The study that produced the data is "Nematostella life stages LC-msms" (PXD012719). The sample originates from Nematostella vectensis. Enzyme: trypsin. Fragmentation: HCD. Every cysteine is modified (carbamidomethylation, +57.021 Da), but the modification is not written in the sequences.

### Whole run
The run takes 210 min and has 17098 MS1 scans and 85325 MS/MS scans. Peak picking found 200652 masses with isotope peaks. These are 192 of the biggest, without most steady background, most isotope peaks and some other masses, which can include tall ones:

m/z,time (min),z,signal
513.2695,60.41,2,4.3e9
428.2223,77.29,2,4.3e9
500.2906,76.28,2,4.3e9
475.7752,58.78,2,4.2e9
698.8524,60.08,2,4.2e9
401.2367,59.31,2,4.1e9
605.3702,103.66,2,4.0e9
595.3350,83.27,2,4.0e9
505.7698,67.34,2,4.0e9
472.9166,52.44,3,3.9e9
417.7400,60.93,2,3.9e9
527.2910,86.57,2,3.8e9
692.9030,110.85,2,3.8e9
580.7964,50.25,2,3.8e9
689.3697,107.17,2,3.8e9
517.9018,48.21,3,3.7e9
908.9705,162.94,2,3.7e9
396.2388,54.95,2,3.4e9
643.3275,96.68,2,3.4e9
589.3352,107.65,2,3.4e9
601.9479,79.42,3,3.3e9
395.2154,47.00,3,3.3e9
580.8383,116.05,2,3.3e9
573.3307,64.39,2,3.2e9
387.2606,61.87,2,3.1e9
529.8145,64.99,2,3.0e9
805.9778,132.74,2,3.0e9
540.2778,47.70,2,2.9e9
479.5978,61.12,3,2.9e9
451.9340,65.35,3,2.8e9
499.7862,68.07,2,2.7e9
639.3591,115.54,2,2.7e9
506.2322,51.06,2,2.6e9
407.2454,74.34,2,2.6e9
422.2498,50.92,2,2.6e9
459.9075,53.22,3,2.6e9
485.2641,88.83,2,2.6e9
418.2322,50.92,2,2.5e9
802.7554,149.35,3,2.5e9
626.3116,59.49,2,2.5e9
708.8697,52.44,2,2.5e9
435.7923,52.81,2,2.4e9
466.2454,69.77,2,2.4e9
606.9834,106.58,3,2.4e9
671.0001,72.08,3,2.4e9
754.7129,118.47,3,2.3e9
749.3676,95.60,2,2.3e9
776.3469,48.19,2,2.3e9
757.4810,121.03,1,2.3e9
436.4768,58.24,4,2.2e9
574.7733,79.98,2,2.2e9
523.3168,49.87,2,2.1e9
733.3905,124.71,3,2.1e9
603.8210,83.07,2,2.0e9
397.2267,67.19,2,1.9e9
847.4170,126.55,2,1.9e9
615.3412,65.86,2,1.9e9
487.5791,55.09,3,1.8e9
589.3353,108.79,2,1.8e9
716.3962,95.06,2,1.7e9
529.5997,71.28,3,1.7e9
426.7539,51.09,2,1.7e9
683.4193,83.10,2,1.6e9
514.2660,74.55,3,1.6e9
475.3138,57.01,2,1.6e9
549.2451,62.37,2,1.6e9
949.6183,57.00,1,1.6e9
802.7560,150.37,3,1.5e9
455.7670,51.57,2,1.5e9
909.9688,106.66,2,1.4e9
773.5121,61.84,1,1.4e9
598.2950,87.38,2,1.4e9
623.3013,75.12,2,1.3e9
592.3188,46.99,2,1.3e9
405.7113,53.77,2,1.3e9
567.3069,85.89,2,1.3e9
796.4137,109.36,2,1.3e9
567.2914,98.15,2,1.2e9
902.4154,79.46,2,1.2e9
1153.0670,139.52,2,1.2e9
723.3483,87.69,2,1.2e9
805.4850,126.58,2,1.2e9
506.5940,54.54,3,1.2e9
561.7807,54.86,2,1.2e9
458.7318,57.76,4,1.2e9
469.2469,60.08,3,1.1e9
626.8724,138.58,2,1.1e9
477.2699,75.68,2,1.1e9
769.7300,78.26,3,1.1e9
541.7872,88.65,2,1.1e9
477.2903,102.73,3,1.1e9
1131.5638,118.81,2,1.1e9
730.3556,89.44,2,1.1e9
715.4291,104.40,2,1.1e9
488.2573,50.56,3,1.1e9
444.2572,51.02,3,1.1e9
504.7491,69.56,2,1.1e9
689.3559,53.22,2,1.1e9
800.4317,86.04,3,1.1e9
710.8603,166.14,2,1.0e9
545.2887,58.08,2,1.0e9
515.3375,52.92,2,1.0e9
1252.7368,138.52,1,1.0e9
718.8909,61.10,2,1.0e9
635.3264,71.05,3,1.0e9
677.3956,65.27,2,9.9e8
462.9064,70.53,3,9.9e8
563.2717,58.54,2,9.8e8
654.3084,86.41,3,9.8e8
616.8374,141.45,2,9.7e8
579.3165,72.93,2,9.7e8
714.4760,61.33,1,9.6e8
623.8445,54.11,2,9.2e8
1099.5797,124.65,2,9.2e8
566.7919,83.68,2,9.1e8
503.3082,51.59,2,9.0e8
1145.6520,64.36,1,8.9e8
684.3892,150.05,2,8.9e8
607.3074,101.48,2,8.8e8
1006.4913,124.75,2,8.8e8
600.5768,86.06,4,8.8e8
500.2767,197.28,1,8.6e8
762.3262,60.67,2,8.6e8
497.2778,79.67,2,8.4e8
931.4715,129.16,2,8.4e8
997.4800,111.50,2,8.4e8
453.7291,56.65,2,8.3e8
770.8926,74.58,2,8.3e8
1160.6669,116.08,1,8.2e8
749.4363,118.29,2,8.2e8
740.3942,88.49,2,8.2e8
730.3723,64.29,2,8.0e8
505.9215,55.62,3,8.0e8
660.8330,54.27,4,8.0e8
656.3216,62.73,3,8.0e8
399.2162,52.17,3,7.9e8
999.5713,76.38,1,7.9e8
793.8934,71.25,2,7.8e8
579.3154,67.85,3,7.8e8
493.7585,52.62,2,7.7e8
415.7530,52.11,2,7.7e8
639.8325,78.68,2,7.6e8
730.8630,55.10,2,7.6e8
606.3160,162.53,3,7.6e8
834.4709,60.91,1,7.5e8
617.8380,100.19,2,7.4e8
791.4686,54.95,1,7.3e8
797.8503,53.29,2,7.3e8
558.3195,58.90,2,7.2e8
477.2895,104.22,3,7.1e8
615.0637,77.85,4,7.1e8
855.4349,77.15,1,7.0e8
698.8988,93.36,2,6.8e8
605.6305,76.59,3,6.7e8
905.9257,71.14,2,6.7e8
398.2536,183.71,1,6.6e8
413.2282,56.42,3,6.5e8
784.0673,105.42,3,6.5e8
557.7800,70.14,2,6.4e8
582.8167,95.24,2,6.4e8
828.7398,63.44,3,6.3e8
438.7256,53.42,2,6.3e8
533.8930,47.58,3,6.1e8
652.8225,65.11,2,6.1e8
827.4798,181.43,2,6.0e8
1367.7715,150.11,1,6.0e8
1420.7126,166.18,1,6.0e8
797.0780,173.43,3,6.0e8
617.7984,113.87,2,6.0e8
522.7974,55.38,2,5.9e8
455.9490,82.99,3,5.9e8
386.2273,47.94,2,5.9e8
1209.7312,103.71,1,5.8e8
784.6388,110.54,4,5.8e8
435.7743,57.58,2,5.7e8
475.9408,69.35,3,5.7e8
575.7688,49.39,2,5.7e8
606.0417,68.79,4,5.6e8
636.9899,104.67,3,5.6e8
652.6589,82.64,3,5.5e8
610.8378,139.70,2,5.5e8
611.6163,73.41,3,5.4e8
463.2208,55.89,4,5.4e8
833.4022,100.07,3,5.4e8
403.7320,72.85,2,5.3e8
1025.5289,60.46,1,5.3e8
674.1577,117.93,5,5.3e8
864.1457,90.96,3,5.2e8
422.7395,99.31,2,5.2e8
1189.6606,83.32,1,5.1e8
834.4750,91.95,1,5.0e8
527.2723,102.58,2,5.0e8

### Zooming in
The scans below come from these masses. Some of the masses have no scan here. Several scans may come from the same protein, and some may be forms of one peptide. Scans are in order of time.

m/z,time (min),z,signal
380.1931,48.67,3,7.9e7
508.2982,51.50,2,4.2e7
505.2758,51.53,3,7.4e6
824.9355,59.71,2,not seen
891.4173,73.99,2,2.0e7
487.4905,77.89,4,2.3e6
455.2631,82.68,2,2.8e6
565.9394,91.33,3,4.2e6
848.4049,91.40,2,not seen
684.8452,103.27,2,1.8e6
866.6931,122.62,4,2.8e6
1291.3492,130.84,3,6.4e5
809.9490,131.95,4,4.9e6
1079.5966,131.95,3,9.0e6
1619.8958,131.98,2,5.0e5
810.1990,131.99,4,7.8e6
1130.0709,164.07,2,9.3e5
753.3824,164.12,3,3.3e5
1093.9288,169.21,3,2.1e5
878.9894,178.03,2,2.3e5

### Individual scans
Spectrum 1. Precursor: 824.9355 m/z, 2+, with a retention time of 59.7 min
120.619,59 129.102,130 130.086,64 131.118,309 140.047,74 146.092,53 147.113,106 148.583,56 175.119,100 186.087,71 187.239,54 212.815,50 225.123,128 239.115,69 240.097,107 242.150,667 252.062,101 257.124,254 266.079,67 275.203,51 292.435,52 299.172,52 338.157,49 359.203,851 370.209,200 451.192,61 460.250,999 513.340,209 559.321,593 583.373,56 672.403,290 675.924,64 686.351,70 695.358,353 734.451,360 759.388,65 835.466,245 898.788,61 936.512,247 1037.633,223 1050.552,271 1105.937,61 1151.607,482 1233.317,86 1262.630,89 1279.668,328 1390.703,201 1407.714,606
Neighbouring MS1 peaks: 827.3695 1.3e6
Best candidate: IQQQTNTYIVTPSR
Posterior probability: 99%
Source protein: K Homology domain-containing protein (NEMVEDRAFT_v1g3243, A7SV60)
Labelled peaks:
- 175.119: y1+ +R
- 359.203: y3+ +PS
- 460.250: y4+ +T
- 559.321: y5+ +V
- 672.403: y6+ +I
- 835.466: y7+ +Y
- 936.512: y8+ +T
- 1050.552: y9+ +N
- 1151.607: y10+ +T
- 1279.668: y11+ +Q
- 1407.714: y12+ +Q
- 242.150: b2+ +IQ
- 370.209: b3+ +Q
- 1262.630: y11-NH3+
- 1390.703: y12-NH3+
- 759.388: y13-H2O++
- 225.123: b2-NH3+
- 257.124: int. QQ

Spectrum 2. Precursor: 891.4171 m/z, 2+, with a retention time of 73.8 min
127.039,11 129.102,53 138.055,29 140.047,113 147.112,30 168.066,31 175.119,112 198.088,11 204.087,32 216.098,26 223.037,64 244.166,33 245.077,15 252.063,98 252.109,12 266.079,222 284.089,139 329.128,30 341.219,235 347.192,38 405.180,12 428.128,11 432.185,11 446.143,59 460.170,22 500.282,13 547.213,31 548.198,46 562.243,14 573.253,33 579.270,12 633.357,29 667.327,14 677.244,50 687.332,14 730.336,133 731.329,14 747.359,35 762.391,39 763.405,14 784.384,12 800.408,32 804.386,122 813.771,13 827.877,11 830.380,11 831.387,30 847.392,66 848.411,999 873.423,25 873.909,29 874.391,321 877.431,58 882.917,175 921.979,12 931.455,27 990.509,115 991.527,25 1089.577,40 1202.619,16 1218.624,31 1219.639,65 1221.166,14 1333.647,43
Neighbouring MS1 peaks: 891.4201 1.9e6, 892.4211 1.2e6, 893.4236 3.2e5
Best candidate: no reliable match

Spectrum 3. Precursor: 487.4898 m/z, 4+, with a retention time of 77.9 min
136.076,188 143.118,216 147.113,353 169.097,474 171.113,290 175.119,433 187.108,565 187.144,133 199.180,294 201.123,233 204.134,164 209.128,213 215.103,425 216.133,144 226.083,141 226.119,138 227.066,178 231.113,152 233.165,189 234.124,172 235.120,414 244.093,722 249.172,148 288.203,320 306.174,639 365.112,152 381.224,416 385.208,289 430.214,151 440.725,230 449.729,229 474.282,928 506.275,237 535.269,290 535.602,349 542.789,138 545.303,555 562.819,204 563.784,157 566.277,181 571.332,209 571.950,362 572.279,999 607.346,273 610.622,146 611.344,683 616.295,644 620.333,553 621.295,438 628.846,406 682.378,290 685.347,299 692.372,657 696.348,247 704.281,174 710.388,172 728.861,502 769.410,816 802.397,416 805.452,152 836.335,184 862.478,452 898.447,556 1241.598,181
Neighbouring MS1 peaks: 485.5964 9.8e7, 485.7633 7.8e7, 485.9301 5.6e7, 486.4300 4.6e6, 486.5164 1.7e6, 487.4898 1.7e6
Best candidate: VDQFSKDDIESAHWLR at M+1
Posterior probability: 98%
Source protein: FACT complex subunit SSRP1 (NEMVEDRAFT_v1g110962, A7SAG6)
Labelled peaks:
- 175.119: y1+ +R
- 288.203: y2+ +L
- 474.282: y3+ +W
- 611.344: y4+ +H
- 306.174: y4++
- 682.378: y5+ +A
- 769.410: y6+ +S
- 385.208: y6++
- 898.447: y7+ +E
- 449.729: y7++
- 506.275: y8++ +I
- 563.784: y9++ +D
- 1241.598: y10+ +D
- 621.295: y10++
- 685.347: y11++ +K
- 728.861: y12++ +S
- 802.397: y13++ +F
- 535.269: y13+++
- 616.295: y15+++ +DQ
- 215.103: b2+ +VD
- 440.725: y7-H2O++
- 187.108: a2+
- 216.133: int. SK
- 244.093: int. DQ
- 535.602: y13+++ isotope

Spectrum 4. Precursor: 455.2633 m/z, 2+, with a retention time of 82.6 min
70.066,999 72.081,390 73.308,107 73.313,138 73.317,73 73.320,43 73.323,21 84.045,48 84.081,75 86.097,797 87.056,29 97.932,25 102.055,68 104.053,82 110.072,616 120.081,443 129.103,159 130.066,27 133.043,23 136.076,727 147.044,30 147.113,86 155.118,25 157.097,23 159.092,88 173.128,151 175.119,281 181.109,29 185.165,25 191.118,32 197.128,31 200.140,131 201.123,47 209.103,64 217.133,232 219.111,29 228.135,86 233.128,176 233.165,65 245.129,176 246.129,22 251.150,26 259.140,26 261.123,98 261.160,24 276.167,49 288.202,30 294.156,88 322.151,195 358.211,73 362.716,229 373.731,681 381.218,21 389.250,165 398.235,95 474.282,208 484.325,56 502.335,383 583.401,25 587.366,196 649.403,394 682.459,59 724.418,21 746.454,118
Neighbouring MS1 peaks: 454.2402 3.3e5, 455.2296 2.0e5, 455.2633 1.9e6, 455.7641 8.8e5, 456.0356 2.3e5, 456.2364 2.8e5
Best candidate: YPFLITR
Posterior probability: 99%
Source protein: FACT complex subunit SSRP1 (NEMVEDRAFT_v1g110962, A7SAG6)
Labelled peaks:
- 175.119: y1+ +R
- 276.167: y2+ +T
- 389.250: y3+ +I
- 502.335: y4+ +L
- 649.403: y5+ +F
- 746.454: y6+ +P
- 373.731: y6++
- 261.123: b2+ +YP
- 259.140: y2-NH3+
- 484.325: y4-H2O+
- 233.128: a2+
- 217.133: int. PF-CO
- 233.165: int. FL-CO
- 245.129: int. PF
- 261.160: int. FL
- 358.211: int. PFL
- 70.066: imm(P)
- 86.097: imm(L/I)
- 120.081: imm(F)
- 136.076: imm(Y)

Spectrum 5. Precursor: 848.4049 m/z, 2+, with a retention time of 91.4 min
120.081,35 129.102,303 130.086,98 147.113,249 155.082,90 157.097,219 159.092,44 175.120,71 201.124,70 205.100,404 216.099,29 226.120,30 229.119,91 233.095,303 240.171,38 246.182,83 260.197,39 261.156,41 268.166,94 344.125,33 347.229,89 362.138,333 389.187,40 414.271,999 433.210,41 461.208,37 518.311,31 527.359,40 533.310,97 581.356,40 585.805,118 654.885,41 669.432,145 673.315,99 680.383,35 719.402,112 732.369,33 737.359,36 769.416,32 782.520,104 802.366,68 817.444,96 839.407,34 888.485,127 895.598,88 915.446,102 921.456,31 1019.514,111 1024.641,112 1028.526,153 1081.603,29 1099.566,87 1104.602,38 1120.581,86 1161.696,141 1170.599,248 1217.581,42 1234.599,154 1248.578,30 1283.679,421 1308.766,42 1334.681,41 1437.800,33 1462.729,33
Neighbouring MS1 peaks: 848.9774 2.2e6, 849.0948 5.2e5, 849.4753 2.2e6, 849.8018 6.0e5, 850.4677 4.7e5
Best candidate: TMEVNTMAHFWTVK at M+1
Posterior probability: 99%
Source protein: Epidermal retinol dehydrogenase 2 (NEMVEDRAFT_v1g194889, A7SZ09)
Labelled peaks:
- 147.113: y1+ +K
- 246.182: y2+ +V
- 347.229: y3+ +T
- 533.310: y4+ +W
- 680.383: y5+ +F
- 817.444: y6+ +H
- 888.485: y7+ +A
- 1019.514: y8+ +M
- 1120.581: y9+ +T
- 1234.599: y10+ +N
- 1462.729: y12+ +EV
- 233.095: b2+ +TM
- 362.138: b3+ +E
- 461.208: b4+ +V
- 129.102: y1-H2O+
- 130.086: y1-NH3+
- 1217.581: y10-NH3+
- 344.125: b3-H2O+
- 205.100: a2+
- 433.210: a4+
- 839.407: parent-NH3++
- 120.081: imm(F)
- 159.092: imm(W)

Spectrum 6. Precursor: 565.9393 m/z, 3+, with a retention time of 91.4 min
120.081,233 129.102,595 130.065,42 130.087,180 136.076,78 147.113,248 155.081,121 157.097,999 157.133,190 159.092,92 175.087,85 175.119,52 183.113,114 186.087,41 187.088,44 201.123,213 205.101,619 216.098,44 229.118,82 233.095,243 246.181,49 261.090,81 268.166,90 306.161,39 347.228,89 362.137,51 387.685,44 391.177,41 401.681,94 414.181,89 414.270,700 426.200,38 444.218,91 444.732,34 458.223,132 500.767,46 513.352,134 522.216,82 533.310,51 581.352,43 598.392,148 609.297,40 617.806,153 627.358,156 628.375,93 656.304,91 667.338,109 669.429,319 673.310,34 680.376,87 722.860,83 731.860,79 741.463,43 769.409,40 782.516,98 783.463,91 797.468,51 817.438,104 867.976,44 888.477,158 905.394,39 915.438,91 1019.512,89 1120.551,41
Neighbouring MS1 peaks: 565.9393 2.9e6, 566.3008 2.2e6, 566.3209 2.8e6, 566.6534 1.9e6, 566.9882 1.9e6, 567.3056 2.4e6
Best candidate: TMEVNTMAHFWTVK at M+1
Posterior probability: 99%
Source protein: Epidermal retinol dehydrogenase 2 (NEMVEDRAFT_v1g194889, A7SZ09)
Labelled peaks:
- 147.113: y1+ +K
- 246.181: y2+ +V
- 347.228: y3+ +T
- 533.310: y4+ +W
- 680.376: y5+ +F
- 817.438: y6+ +H
- 888.477: y7+ +A
- 1019.512: y8+ +M
- 1120.551: y9+ +T
- 617.806: y10++ +N
- 667.338: y11++ +V
- 731.860: y12++ +E
- 233.095: b2+ +TM
- 362.137: b3+ +E
- 129.102: y1-H2O+
- 130.087: y1-NH3+
- 609.297: y10-NH3++
- 722.860: y12-H2O++
- 205.101: a2+
- 120.081: imm(F)
- 159.092: imm(W)

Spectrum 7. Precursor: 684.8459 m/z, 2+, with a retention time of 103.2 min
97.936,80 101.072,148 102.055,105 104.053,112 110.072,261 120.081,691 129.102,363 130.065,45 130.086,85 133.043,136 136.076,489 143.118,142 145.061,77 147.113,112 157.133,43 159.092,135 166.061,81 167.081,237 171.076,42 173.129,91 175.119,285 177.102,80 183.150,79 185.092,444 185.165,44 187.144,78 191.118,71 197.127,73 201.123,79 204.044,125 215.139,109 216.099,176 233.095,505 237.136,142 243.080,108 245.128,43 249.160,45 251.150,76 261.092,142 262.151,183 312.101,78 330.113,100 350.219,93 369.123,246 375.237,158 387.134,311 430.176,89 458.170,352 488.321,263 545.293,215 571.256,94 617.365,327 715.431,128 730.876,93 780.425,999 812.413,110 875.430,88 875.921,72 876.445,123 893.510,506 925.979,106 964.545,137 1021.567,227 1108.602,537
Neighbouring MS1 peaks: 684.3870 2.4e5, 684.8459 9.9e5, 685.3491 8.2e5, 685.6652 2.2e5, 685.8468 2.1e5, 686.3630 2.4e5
Best candidate: EMSGAIYEIISR
Posterior probability: 99%
Source protein: FACT complex subunit SSRP1 (NEMVEDRAFT_v1g110962, A7SAG6)
Labelled peaks:
- 175.119: y1+ +R
- 262.151: y2+ +S
- 375.237: y3+ +I
- 488.321: y4+ +I
- 617.365: y5+ +E
- 780.425: y6+ +Y
- 893.510: y7+ +I
- 964.545: y8+ +A
- 1021.567: y9+ +G
- 1108.602: y10+ +S
- 261.092: b2+ +EM
- 245.128: y2-NH3+
- 243.080: b2-H2O+
- 330.113: b3-H2O+
- 387.134: b4-H2O+
- 458.170: b5-H2O+
- 571.256: b6-H2O+
- 102.055: a1+
- 233.095: a2+
- 145.061: int. SG
- 173.129: int. IS-CO
- 201.123: int. IS
- 216.099: int. SGA
- 104.053: imm(M)
- 136.076: imm(Y)

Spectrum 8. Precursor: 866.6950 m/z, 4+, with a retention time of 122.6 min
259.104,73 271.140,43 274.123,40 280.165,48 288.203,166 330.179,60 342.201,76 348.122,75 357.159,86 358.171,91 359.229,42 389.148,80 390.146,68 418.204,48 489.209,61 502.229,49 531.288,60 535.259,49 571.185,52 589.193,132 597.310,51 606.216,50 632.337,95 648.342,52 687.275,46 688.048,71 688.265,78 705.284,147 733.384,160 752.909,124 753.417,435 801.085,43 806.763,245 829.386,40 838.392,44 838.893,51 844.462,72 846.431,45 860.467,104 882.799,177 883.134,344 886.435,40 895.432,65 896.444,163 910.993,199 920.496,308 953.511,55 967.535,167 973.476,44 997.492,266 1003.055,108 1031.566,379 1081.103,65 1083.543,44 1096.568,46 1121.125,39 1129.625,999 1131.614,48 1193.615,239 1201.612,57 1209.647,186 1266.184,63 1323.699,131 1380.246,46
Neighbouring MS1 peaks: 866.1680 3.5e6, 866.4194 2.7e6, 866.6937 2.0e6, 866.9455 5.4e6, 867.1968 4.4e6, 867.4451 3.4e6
Best candidate: SEMSGNVIDLCPVGALTSKPYAFVARPWELR
Posterior probability: 99%
Source protein: NADH-ubiquinone oxidoreductase 75 kDa subunit, mitochondrial (NEMVEDRAFT_v1g226219, A7RI03)
Labelled peaks:
- 288.203: y2+ +LR
- 752.909: y12++
- 860.467: y14++ +SK
- 910.993: y15++ +T
- 967.535: y16++ +L
- 1003.055: y17++ +A
- 1031.566: y18++ +G
- 688.048: y18+++
- 1081.103: y19++ +V
- 1129.625: y20++ +P
- 753.417: y20+++
- 1209.647: y21++ +C
- 806.763: y21+++
- 1266.184: y22++ +L
- 844.462: y22+++
- 1323.699: y23++ +D
- 882.799: y23+++
- 1380.246: y24++ +I
- 920.496: y24+++
- 953.511: y25+++ +V
- 348.122: b3+ +SEM
- 606.216: b6+ +SGN
- 705.284: b7+ +V
- 1121.125: y20-NH3++
- 589.193: b6-NH3+
- 687.275: b7-H2O+
- 688.265: b7-NH3+
- 259.104: int. SGN
- 271.140: int. GNV
- 274.123: int. LC
- 342.201: int. IDL
- 357.159: int. CPV
- 358.171: int. SGNV
- 389.148: int. DLC
- 390.146: int. MSGN
- 502.229: int. IDLC
- 883.134: y23+++ isotope

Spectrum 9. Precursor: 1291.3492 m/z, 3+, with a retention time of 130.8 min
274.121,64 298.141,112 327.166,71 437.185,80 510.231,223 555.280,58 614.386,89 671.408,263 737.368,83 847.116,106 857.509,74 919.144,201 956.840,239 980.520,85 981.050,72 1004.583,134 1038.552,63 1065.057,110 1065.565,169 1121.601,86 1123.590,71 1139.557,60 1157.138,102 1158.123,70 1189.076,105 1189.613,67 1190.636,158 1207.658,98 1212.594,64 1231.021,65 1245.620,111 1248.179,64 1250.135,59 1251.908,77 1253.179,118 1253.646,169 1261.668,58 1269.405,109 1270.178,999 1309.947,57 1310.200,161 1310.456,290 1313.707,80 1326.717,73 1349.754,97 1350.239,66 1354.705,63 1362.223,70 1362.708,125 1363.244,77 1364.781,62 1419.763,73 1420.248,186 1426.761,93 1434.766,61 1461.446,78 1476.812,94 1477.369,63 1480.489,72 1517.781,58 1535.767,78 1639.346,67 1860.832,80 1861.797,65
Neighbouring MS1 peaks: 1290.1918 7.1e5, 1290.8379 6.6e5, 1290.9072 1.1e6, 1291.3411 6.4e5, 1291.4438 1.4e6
Best candidate: DKNSFIVNNLPLSTLMATLPPTSTAHDVERLSTGTK at M+3
Posterior probability: 55%
Other candidates: LSM[Oxidation]PVNVSLQGLFTDLEVSKVEELNLAANQLLKDK 5%
Different peptides fit this precursor.
Source protein: m7GpppN-mRNA hydrolase NUDT17 (NEMVEDRAFT_v1g129748, A7SSD4), if the peptide is right
Labelled peaks, assuming the first:
- 1313.707: y12+
- 1362.708: y26++
- 1639.346: y31++
- 980.520: b18++
- 1270.178: b24-NH3++

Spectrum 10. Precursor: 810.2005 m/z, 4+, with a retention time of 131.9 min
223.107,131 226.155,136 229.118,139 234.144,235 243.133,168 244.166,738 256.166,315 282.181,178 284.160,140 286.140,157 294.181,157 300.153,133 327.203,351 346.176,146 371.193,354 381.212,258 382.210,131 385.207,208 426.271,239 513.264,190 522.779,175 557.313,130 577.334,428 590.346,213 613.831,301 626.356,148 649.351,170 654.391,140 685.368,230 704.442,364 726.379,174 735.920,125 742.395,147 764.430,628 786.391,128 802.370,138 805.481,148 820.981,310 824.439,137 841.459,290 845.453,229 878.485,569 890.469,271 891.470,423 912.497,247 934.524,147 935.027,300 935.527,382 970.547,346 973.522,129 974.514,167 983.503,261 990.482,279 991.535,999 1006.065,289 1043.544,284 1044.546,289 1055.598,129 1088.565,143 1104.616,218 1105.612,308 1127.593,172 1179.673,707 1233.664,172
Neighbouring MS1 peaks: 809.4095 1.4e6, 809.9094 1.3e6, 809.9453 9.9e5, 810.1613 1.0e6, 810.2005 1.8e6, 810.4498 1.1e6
Best candidate: VLNVMQGVASQVAALDLGYKPGVQNIVEVPK at M+1
Posterior probability: 99%
Source protein: NADH-ubiquinone oxidoreductase 75 kDa subunit, mitochondrial (NEMVEDRAFT_v1g226219, A7RI03)
Labelled peaks:
- 244.166: y2+ +PK
- 1179.673: y11+
- 590.346: y11++
- 654.391: y12++ +K
- 735.920: y13++ +Y
- 764.430: y14++ +G
- 878.485: y16++ +DL
- 935.027: y17++ +L
- 970.547: y18++ +A
- 1006.065: y19++ +A
- 1055.598: y20++ +V
- 327.203: b3+ +VLN
- 426.271: b4+ +V
- 557.313: b5+ +M
- 685.368: b6+ +Q
- 742.395: b7+ +G
- 841.459: b8+ +V
- 912.497: b9+ +A
- 1127.593: b11+ +SQ
- 226.155: y2-H2O+
- 824.439: b8-NH3+
- 256.166: int. AAL
- 286.140: int. DLG
- 300.153: int. ALD
- 371.193: int. AALD
- 382.210: int. PGVQ
- 935.527: y17++ isotope

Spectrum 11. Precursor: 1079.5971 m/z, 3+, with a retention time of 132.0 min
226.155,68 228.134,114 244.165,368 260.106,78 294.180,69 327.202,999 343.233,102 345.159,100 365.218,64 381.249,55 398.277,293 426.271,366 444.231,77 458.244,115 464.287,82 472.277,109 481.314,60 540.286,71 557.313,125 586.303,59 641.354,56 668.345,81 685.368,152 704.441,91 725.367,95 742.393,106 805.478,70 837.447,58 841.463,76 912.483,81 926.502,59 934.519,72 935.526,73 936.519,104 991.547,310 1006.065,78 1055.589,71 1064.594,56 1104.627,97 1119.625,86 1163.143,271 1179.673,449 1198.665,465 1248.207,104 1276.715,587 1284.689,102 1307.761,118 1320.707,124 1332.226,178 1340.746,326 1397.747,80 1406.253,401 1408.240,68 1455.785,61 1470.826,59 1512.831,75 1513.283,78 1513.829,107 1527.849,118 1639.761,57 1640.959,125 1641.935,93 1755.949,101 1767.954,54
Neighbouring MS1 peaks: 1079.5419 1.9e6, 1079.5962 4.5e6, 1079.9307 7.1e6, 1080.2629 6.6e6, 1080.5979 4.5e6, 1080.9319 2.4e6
Best candidate: VLNVMQGVASQVAALDLGYKPGVQNIVEVPK
Posterior probability: 99%
Source protein: NADH-ubiquinone oxidoreductase 75 kDa subunit, mitochondrial (NEMVEDRAFT_v1g226219, A7RI03)
Labelled peaks:
- 244.165: y2+ +PK
- 343.233: y3+ +V
- 472.277: y4+ +E
- 1179.673: y11+
- 1307.761: y12+ +K
- 1470.826: y13+ +Y
- 1527.849: y14+ +G
- 1640.959: y15+ +L
- 1755.949: y16+ +D
- 1006.065: y19++ +AAL
- 1055.589: y20++ +V
- 1119.625: y21++ +Q
- 1163.143: y22++ +S
- 1198.665: y23++ +A
- 1248.207: y24++ +V
- 1276.715: y25++ +G
- 1340.746: y26++ +Q
- 1406.253: y27++ +M
- 1455.785: y28++ +V
- 1512.831: y29++ +N
- 327.202: b3+ +VLN
- 426.271: b4+ +V
- 557.313: b5+ +M
- 685.368: b6+ +Q
- 742.393: b7+ +G
- 841.463: b8+ +V
- 912.483: b9+ +A
- 226.155: y2-H2O+
- 1064.594: y10-H2O+
- 926.502: y17-NH3++
- 1332.226: y26-NH3++
- 1397.747: y27-NH3++
- 540.286: b5-NH3+
- 668.345: b6-NH3+
- 725.367: b7-NH3+
- 398.277: a4+
- 228.134: int. LN
- 260.106: int. MQ
- 345.159: int. NVM
- 458.244: int. LNVM

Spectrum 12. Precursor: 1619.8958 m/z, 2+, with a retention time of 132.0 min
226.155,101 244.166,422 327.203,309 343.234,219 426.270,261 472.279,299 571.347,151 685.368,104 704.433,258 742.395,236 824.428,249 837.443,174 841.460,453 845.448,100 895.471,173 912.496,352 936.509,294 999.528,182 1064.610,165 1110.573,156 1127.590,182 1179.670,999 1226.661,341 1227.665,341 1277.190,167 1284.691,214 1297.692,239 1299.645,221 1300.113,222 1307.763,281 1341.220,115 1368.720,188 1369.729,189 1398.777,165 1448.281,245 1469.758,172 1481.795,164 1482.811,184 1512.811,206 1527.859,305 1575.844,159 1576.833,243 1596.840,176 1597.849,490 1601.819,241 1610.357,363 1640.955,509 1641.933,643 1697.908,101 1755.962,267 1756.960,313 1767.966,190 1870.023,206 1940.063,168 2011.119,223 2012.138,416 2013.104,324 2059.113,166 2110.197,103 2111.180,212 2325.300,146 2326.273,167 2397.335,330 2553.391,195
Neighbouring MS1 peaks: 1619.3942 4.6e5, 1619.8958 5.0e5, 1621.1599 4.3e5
Best candidate: VLNVMQGVASQVAALDLGYKPGVQNIVEVPK at M+2
Posterior probability: 99%
Source protein: NADH-ubiquinone oxidoreductase 75 kDa subunit, mitochondrial (NEMVEDRAFT_v1g226219, A7RI03)
Labelled peaks:
- 244.166: y2+ +PK
- 343.234: y3+ +V
- 472.279: y4+ +E
- 571.347: y5+ +V
- 1179.670: y11+
- 1307.763: y12+ +K
- 1527.859: y14+ +GY
- 1640.955: y15+ +L
- 1755.962: y16+ +D
- 1940.063: y18+ +AL
- 2011.119: y19+ +A
- 2110.197: y20+ +V
- 2325.300: y22+ +SQ
- 1512.811: y29++
- 327.203: b3+ +VLN
- 426.270: b4+ +V
- 685.368: b6+ +MQ
- 742.395: b7+ +G
- 841.460: b8+ +V
- 912.496: b9+ +A
- 999.528: b10+ +S
- 1127.590: b11+ +Q
- 1226.661: b12+ +V
- 1297.692: b13+ +A
- 1368.720: b14+ +A
- 1481.795: b15+ +L
- 1596.840: b16+ +D
- 2553.391: b25+
- 1277.190: b25++
- 226.155: y2-H2O+
- 1064.610: y10-H2O+
- 824.428: b8-NH3+
- 895.471: b9-NH3+
- 1110.573: b11-NH3+
- 1610.357: parent-NH3++
- 1227.665: b12+ isotope
- 1369.729: b14+ isotope
- 1482.811: b15+ isotope
- 1597.849: b16+ isotope
- 1756.960: y16+ isotope
- 2012.138: y19+ isotope

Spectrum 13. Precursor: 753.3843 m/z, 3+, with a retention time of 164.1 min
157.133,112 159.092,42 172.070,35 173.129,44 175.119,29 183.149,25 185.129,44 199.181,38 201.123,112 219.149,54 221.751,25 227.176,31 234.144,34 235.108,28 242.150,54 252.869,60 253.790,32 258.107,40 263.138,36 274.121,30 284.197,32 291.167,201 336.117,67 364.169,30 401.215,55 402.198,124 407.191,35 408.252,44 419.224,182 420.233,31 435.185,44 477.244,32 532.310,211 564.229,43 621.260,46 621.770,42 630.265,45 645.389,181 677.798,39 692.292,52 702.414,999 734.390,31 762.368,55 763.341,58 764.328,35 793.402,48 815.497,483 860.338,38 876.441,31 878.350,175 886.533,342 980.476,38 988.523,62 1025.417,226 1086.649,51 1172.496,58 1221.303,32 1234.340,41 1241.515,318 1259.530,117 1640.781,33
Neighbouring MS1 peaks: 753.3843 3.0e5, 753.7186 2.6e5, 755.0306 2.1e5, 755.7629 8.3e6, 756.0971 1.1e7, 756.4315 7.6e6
Best candidate: YGDVEQAN[Deamidated]FFSLALGLIQGSK
Posterior probability: 95%
Source protein: NADH-ubiquinone oxidoreductase 75 kDa subunit, mitochondrial (NEMVEDRAFT_v1g226219, A7RI03)
Labelled peaks:
- 234.144: y2+ +SK
- 291.167: y3+ +G
- 419.224: y4+ +Q
- 532.310: y5+ +I
- 645.389: y6+ +L
- 702.414: y7+ +G
- 815.497: y8+ +L
- 408.252: y8++
- 886.533: y9+ +A
- 1086.649: y11+ +SL
- 336.117: b3+ +YGD
- 435.185: b4+ +V
- 564.229: b5+ +E
- 692.292: b6+ +Q
- 878.350: b8+ +AN[Deamidated]
- 1025.417: b9+ +F
- 1172.496: b10+ +F
- 1259.530: b11+ +S
- 401.215: y4-H2O+
- 402.198: y4-NH3+
- 860.338: b8-H2O+
- 1241.515: b11-H2O+
- 407.191: a4+
- 157.133: int. LA-CO
- 173.129: int. SL-CO
- 185.129: int. LA
- 199.181: int. LI-CO
- 201.123: int. SL
- 227.176: int. LI
- 235.108: int. FS
- 242.150: int. IQ
- 258.107: int. EQ
- 284.197: int. LGL

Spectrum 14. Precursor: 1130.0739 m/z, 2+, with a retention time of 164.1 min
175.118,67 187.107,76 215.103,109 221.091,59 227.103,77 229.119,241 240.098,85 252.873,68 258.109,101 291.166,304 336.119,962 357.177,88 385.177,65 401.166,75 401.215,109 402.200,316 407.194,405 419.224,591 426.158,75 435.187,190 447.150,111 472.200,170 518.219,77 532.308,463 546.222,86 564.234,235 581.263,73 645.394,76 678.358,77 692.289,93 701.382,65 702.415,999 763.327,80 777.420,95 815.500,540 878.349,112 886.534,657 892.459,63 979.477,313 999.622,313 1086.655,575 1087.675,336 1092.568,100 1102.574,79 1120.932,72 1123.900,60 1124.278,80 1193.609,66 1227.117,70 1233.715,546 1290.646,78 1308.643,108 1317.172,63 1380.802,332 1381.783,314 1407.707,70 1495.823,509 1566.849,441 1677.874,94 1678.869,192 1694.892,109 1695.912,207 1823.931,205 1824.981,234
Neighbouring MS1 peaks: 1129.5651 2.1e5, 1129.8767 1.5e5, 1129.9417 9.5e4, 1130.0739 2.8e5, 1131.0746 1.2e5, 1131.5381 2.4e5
Best candidate: YGDVEQAN[Deamidated]FFSLALGLIQGSK at M+1
Posterior probability: 90%
Source protein: NADH-ubiquinone oxidoreductase 75 kDa subunit, mitochondrial (NEMVEDRAFT_v1g226219, A7RI03)
Labelled peaks:
- 291.166: y3+ +GSK
- 419.224: y4+ +Q
- 532.308: y5+ +I
- 645.394: y6+ +L
- 702.415: y7+ +G
- 815.500: y8+ +L
- 886.534: y9+ +A
- 999.622: y10+ +L
- 1086.655: y11+ +S
- 1233.715: y12+ +F
- 1380.802: y13+ +F
- 1495.823: y14+ +N[Deamidated]
- 1566.849: y15+ +A
- 1694.892: y16+ +Q
- 1823.931: y17+ +E
- 221.091: b2+ +YG
- 336.119: b3+ +D
- 435.187: b4+ +V
- 564.234: b5+ +E
- 692.289: b6+ +Q
- 763.327: b7+ +A
- 878.349: b8+ +N[Deamidated]
- 401.215: y4-H2O+
- 402.200: y4-NH3+
- 1677.874: y16-NH3+
- 546.222: b5-H2O+
- 407.194: a4+
- 187.107: int. DV-CO
- 215.103: int. DV
- 229.119: int. VE
- 240.098: int. EQ-H2O
- 258.109: int. EQ
- 357.177: int. VEQ
- 401.166: int. GDVE
- 472.200: int. DVEQ
- 1678.869: y16-NH3+ isotope

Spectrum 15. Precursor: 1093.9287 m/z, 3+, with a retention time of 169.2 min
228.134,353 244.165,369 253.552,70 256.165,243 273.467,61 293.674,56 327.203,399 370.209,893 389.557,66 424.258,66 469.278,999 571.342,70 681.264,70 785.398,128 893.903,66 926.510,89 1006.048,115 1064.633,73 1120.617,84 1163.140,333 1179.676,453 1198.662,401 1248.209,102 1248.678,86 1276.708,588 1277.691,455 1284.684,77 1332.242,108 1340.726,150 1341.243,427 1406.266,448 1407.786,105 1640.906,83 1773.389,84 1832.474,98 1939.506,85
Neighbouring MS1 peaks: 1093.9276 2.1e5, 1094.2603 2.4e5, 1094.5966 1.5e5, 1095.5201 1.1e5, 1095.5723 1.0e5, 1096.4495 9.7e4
Best candidate: [Carbamyl]-VLNVMQGVASQVAALDLGYKPGVQNIVEVPK
Posterior probability: 35%
Source protein: NADH-ubiquinone oxidoreductase 75 kDa subunit, mitochondrial (NEMVEDRAFT_v1g226219, A7RI03), if the peptide is right
Labelled peaks:
- 244.165: y2+ +PK
- 571.342: y5+ +VEV
- 1179.676: y11+
- 1640.906: y15+
- 1006.048: y19++
- 1163.140: y22++ +SQV
- 1198.662: y23++ +A
- 1248.209: y24++ +V
- 1276.708: y25++ +G
- 1340.726: y26++ +Q
- 1406.266: y27++ +M
- 256.165: b2+ +[Carbamyl]-VL
- 370.209: b3+ +N
- 469.278: b4+ +V
- 785.398: b7+ +MQG
- 926.510: y17-NH3++
- 1332.242: y26-NH3++
- 228.134: int. LN
- 327.203: int. LNV

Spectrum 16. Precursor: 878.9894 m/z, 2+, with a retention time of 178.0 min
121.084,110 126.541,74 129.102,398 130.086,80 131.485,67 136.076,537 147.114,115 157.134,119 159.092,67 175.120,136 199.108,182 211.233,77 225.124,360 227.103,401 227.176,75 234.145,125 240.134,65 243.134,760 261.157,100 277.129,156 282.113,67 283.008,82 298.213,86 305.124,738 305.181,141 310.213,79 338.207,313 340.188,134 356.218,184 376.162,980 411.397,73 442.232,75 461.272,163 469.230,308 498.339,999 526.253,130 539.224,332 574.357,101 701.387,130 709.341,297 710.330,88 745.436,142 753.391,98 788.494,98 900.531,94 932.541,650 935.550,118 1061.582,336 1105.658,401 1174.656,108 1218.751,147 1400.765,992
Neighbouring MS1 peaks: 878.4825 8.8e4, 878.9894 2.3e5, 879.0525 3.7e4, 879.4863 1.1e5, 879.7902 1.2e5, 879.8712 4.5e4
Best candidate: [Carbamyl]-GGFAYLGLFTLLGVTGK
Posterior probability: 90%
Source protein: Glutathione S-transferase 3, mitochondrial (NEMVEDRAFT_v1g240887, A7RV33)
Labelled peaks:
- 147.114: y1+ +K
- 305.181: y3+ +TG
- 461.272: y5+ +GV
- 574.357: y6+ +L
- 788.494: y8+ +TL
- 935.550: y9+ +F
- 1105.658: y11+ +GL
- 1218.751: y12+ +L
- 305.124: b3+ +[Carbamyl]-GGF
- 376.162: b4+ +A
- 539.224: b5+ +Y
- 709.341: b7+ +LG
- 129.102: y1-H2O+
- 130.086: y1-NH3+
- 277.129: a3+
- 136.076: imm(Y)

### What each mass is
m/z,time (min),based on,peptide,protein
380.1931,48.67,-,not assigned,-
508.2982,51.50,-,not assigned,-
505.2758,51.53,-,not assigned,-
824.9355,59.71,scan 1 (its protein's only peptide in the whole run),IQQQTNTYIVTPSR,K Homology domain-containing protein (A7SV60) (rests on one peptide)
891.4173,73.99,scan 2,not assigned,-
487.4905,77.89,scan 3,VDQFSKDDIESAHWLR at M+1,FACT complex subunit SSRP1 (A7SAG6)
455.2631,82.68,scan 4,YPFLITR,FACT complex subunit SSRP1 (A7SAG6)
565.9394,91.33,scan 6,TMEVNTMAHFWTVK at M+1,Epidermal retinol dehydrogenase 2 (A7SZ09)
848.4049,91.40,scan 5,TMEVNTMAHFWTVK at M+1,Epidermal retinol dehydrogenase 2 (A7SZ09)
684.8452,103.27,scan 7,EMSGAIYEIISR,FACT complex subunit SSRP1 (A7SAG6)
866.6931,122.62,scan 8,SEMSGNVIDLCPVGALTSKPYAFVARPWELR,"NADH-ubiquinone oxidoreductase 75 kDa subunit, mitochondrial (A7RI03)"
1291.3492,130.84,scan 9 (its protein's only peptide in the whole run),DKNSFIVNNLPLSTLMATLPPTSTAHDVERLSTGTK at M+3 (uncertain),"m7GpppN-mRNA hydrolase NUDT17 (A7SSD4), if the peptide is right (rests on one peptide)"
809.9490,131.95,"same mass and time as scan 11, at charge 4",VLNVMQGVASQVAALDLGYKPGVQNIVEVPK,"NADH-ubiquinone oxidoreductase 75 kDa subunit, mitochondrial (A7RI03)"
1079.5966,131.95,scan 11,VLNVMQGVASQVAALDLGYKPGVQNIVEVPK,"NADH-ubiquinone oxidoreductase 75 kDa subunit, mitochondrial (A7RI03)"
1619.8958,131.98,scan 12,VLNVMQGVASQVAALDLGYKPGVQNIVEVPK at M+2,"NADH-ubiquinone oxidoreductase 75 kDa subunit, mitochondrial (A7RI03)"
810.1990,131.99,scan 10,VLNVMQGVASQVAALDLGYKPGVQNIVEVPK at M+1,"NADH-ubiquinone oxidoreductase 75 kDa subunit, mitochondrial (A7RI03)"
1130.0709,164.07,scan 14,YGDVEQAN[Deamidated]FFSLALGLIQGSK at M+1,"NADH-ubiquinone oxidoreductase 75 kDa subunit, mitochondrial (A7RI03)"
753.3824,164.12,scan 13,YGDVEQAN[Deamidated]FFSLALGLIQGSK,"NADH-ubiquinone oxidoreductase 75 kDa subunit, mitochondrial (A7RI03)"
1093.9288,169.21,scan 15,[Carbamyl]-VLNVMQGVASQVAALDLGYKPGVQNIVEVPK (only a guess),"NADH-ubiquinone oxidoreductase 75 kDa subunit, mitochondrial (A7RI03), if the peptide is right"
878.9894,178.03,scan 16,[Carbamyl]-GGFAYLGLFTLLGVTGK,"Glutathione S-transferase 3, mitochondrial (A7RV33)"

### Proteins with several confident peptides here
- Scans 3, 4 and 7: 3 peptides of FACT complex subunit SSRP1 (NEMVEDRAFT_v1g110962, A7SAG6). These scans cover residues 33-48, 261-267 and 296-307 of its 451 residues.
- Scans 8, 10, 11, 12, 13 and 14: 3 peptides of NADH-ubiquinone oxidoreductase 75 kDa subunit, mitochondrial (NEMVEDRAFT_v1g226219, A7RI03). These scans cover residues 224-254, 520-550 and 663-683 of its 725 residues. Scan 15 may belong here too.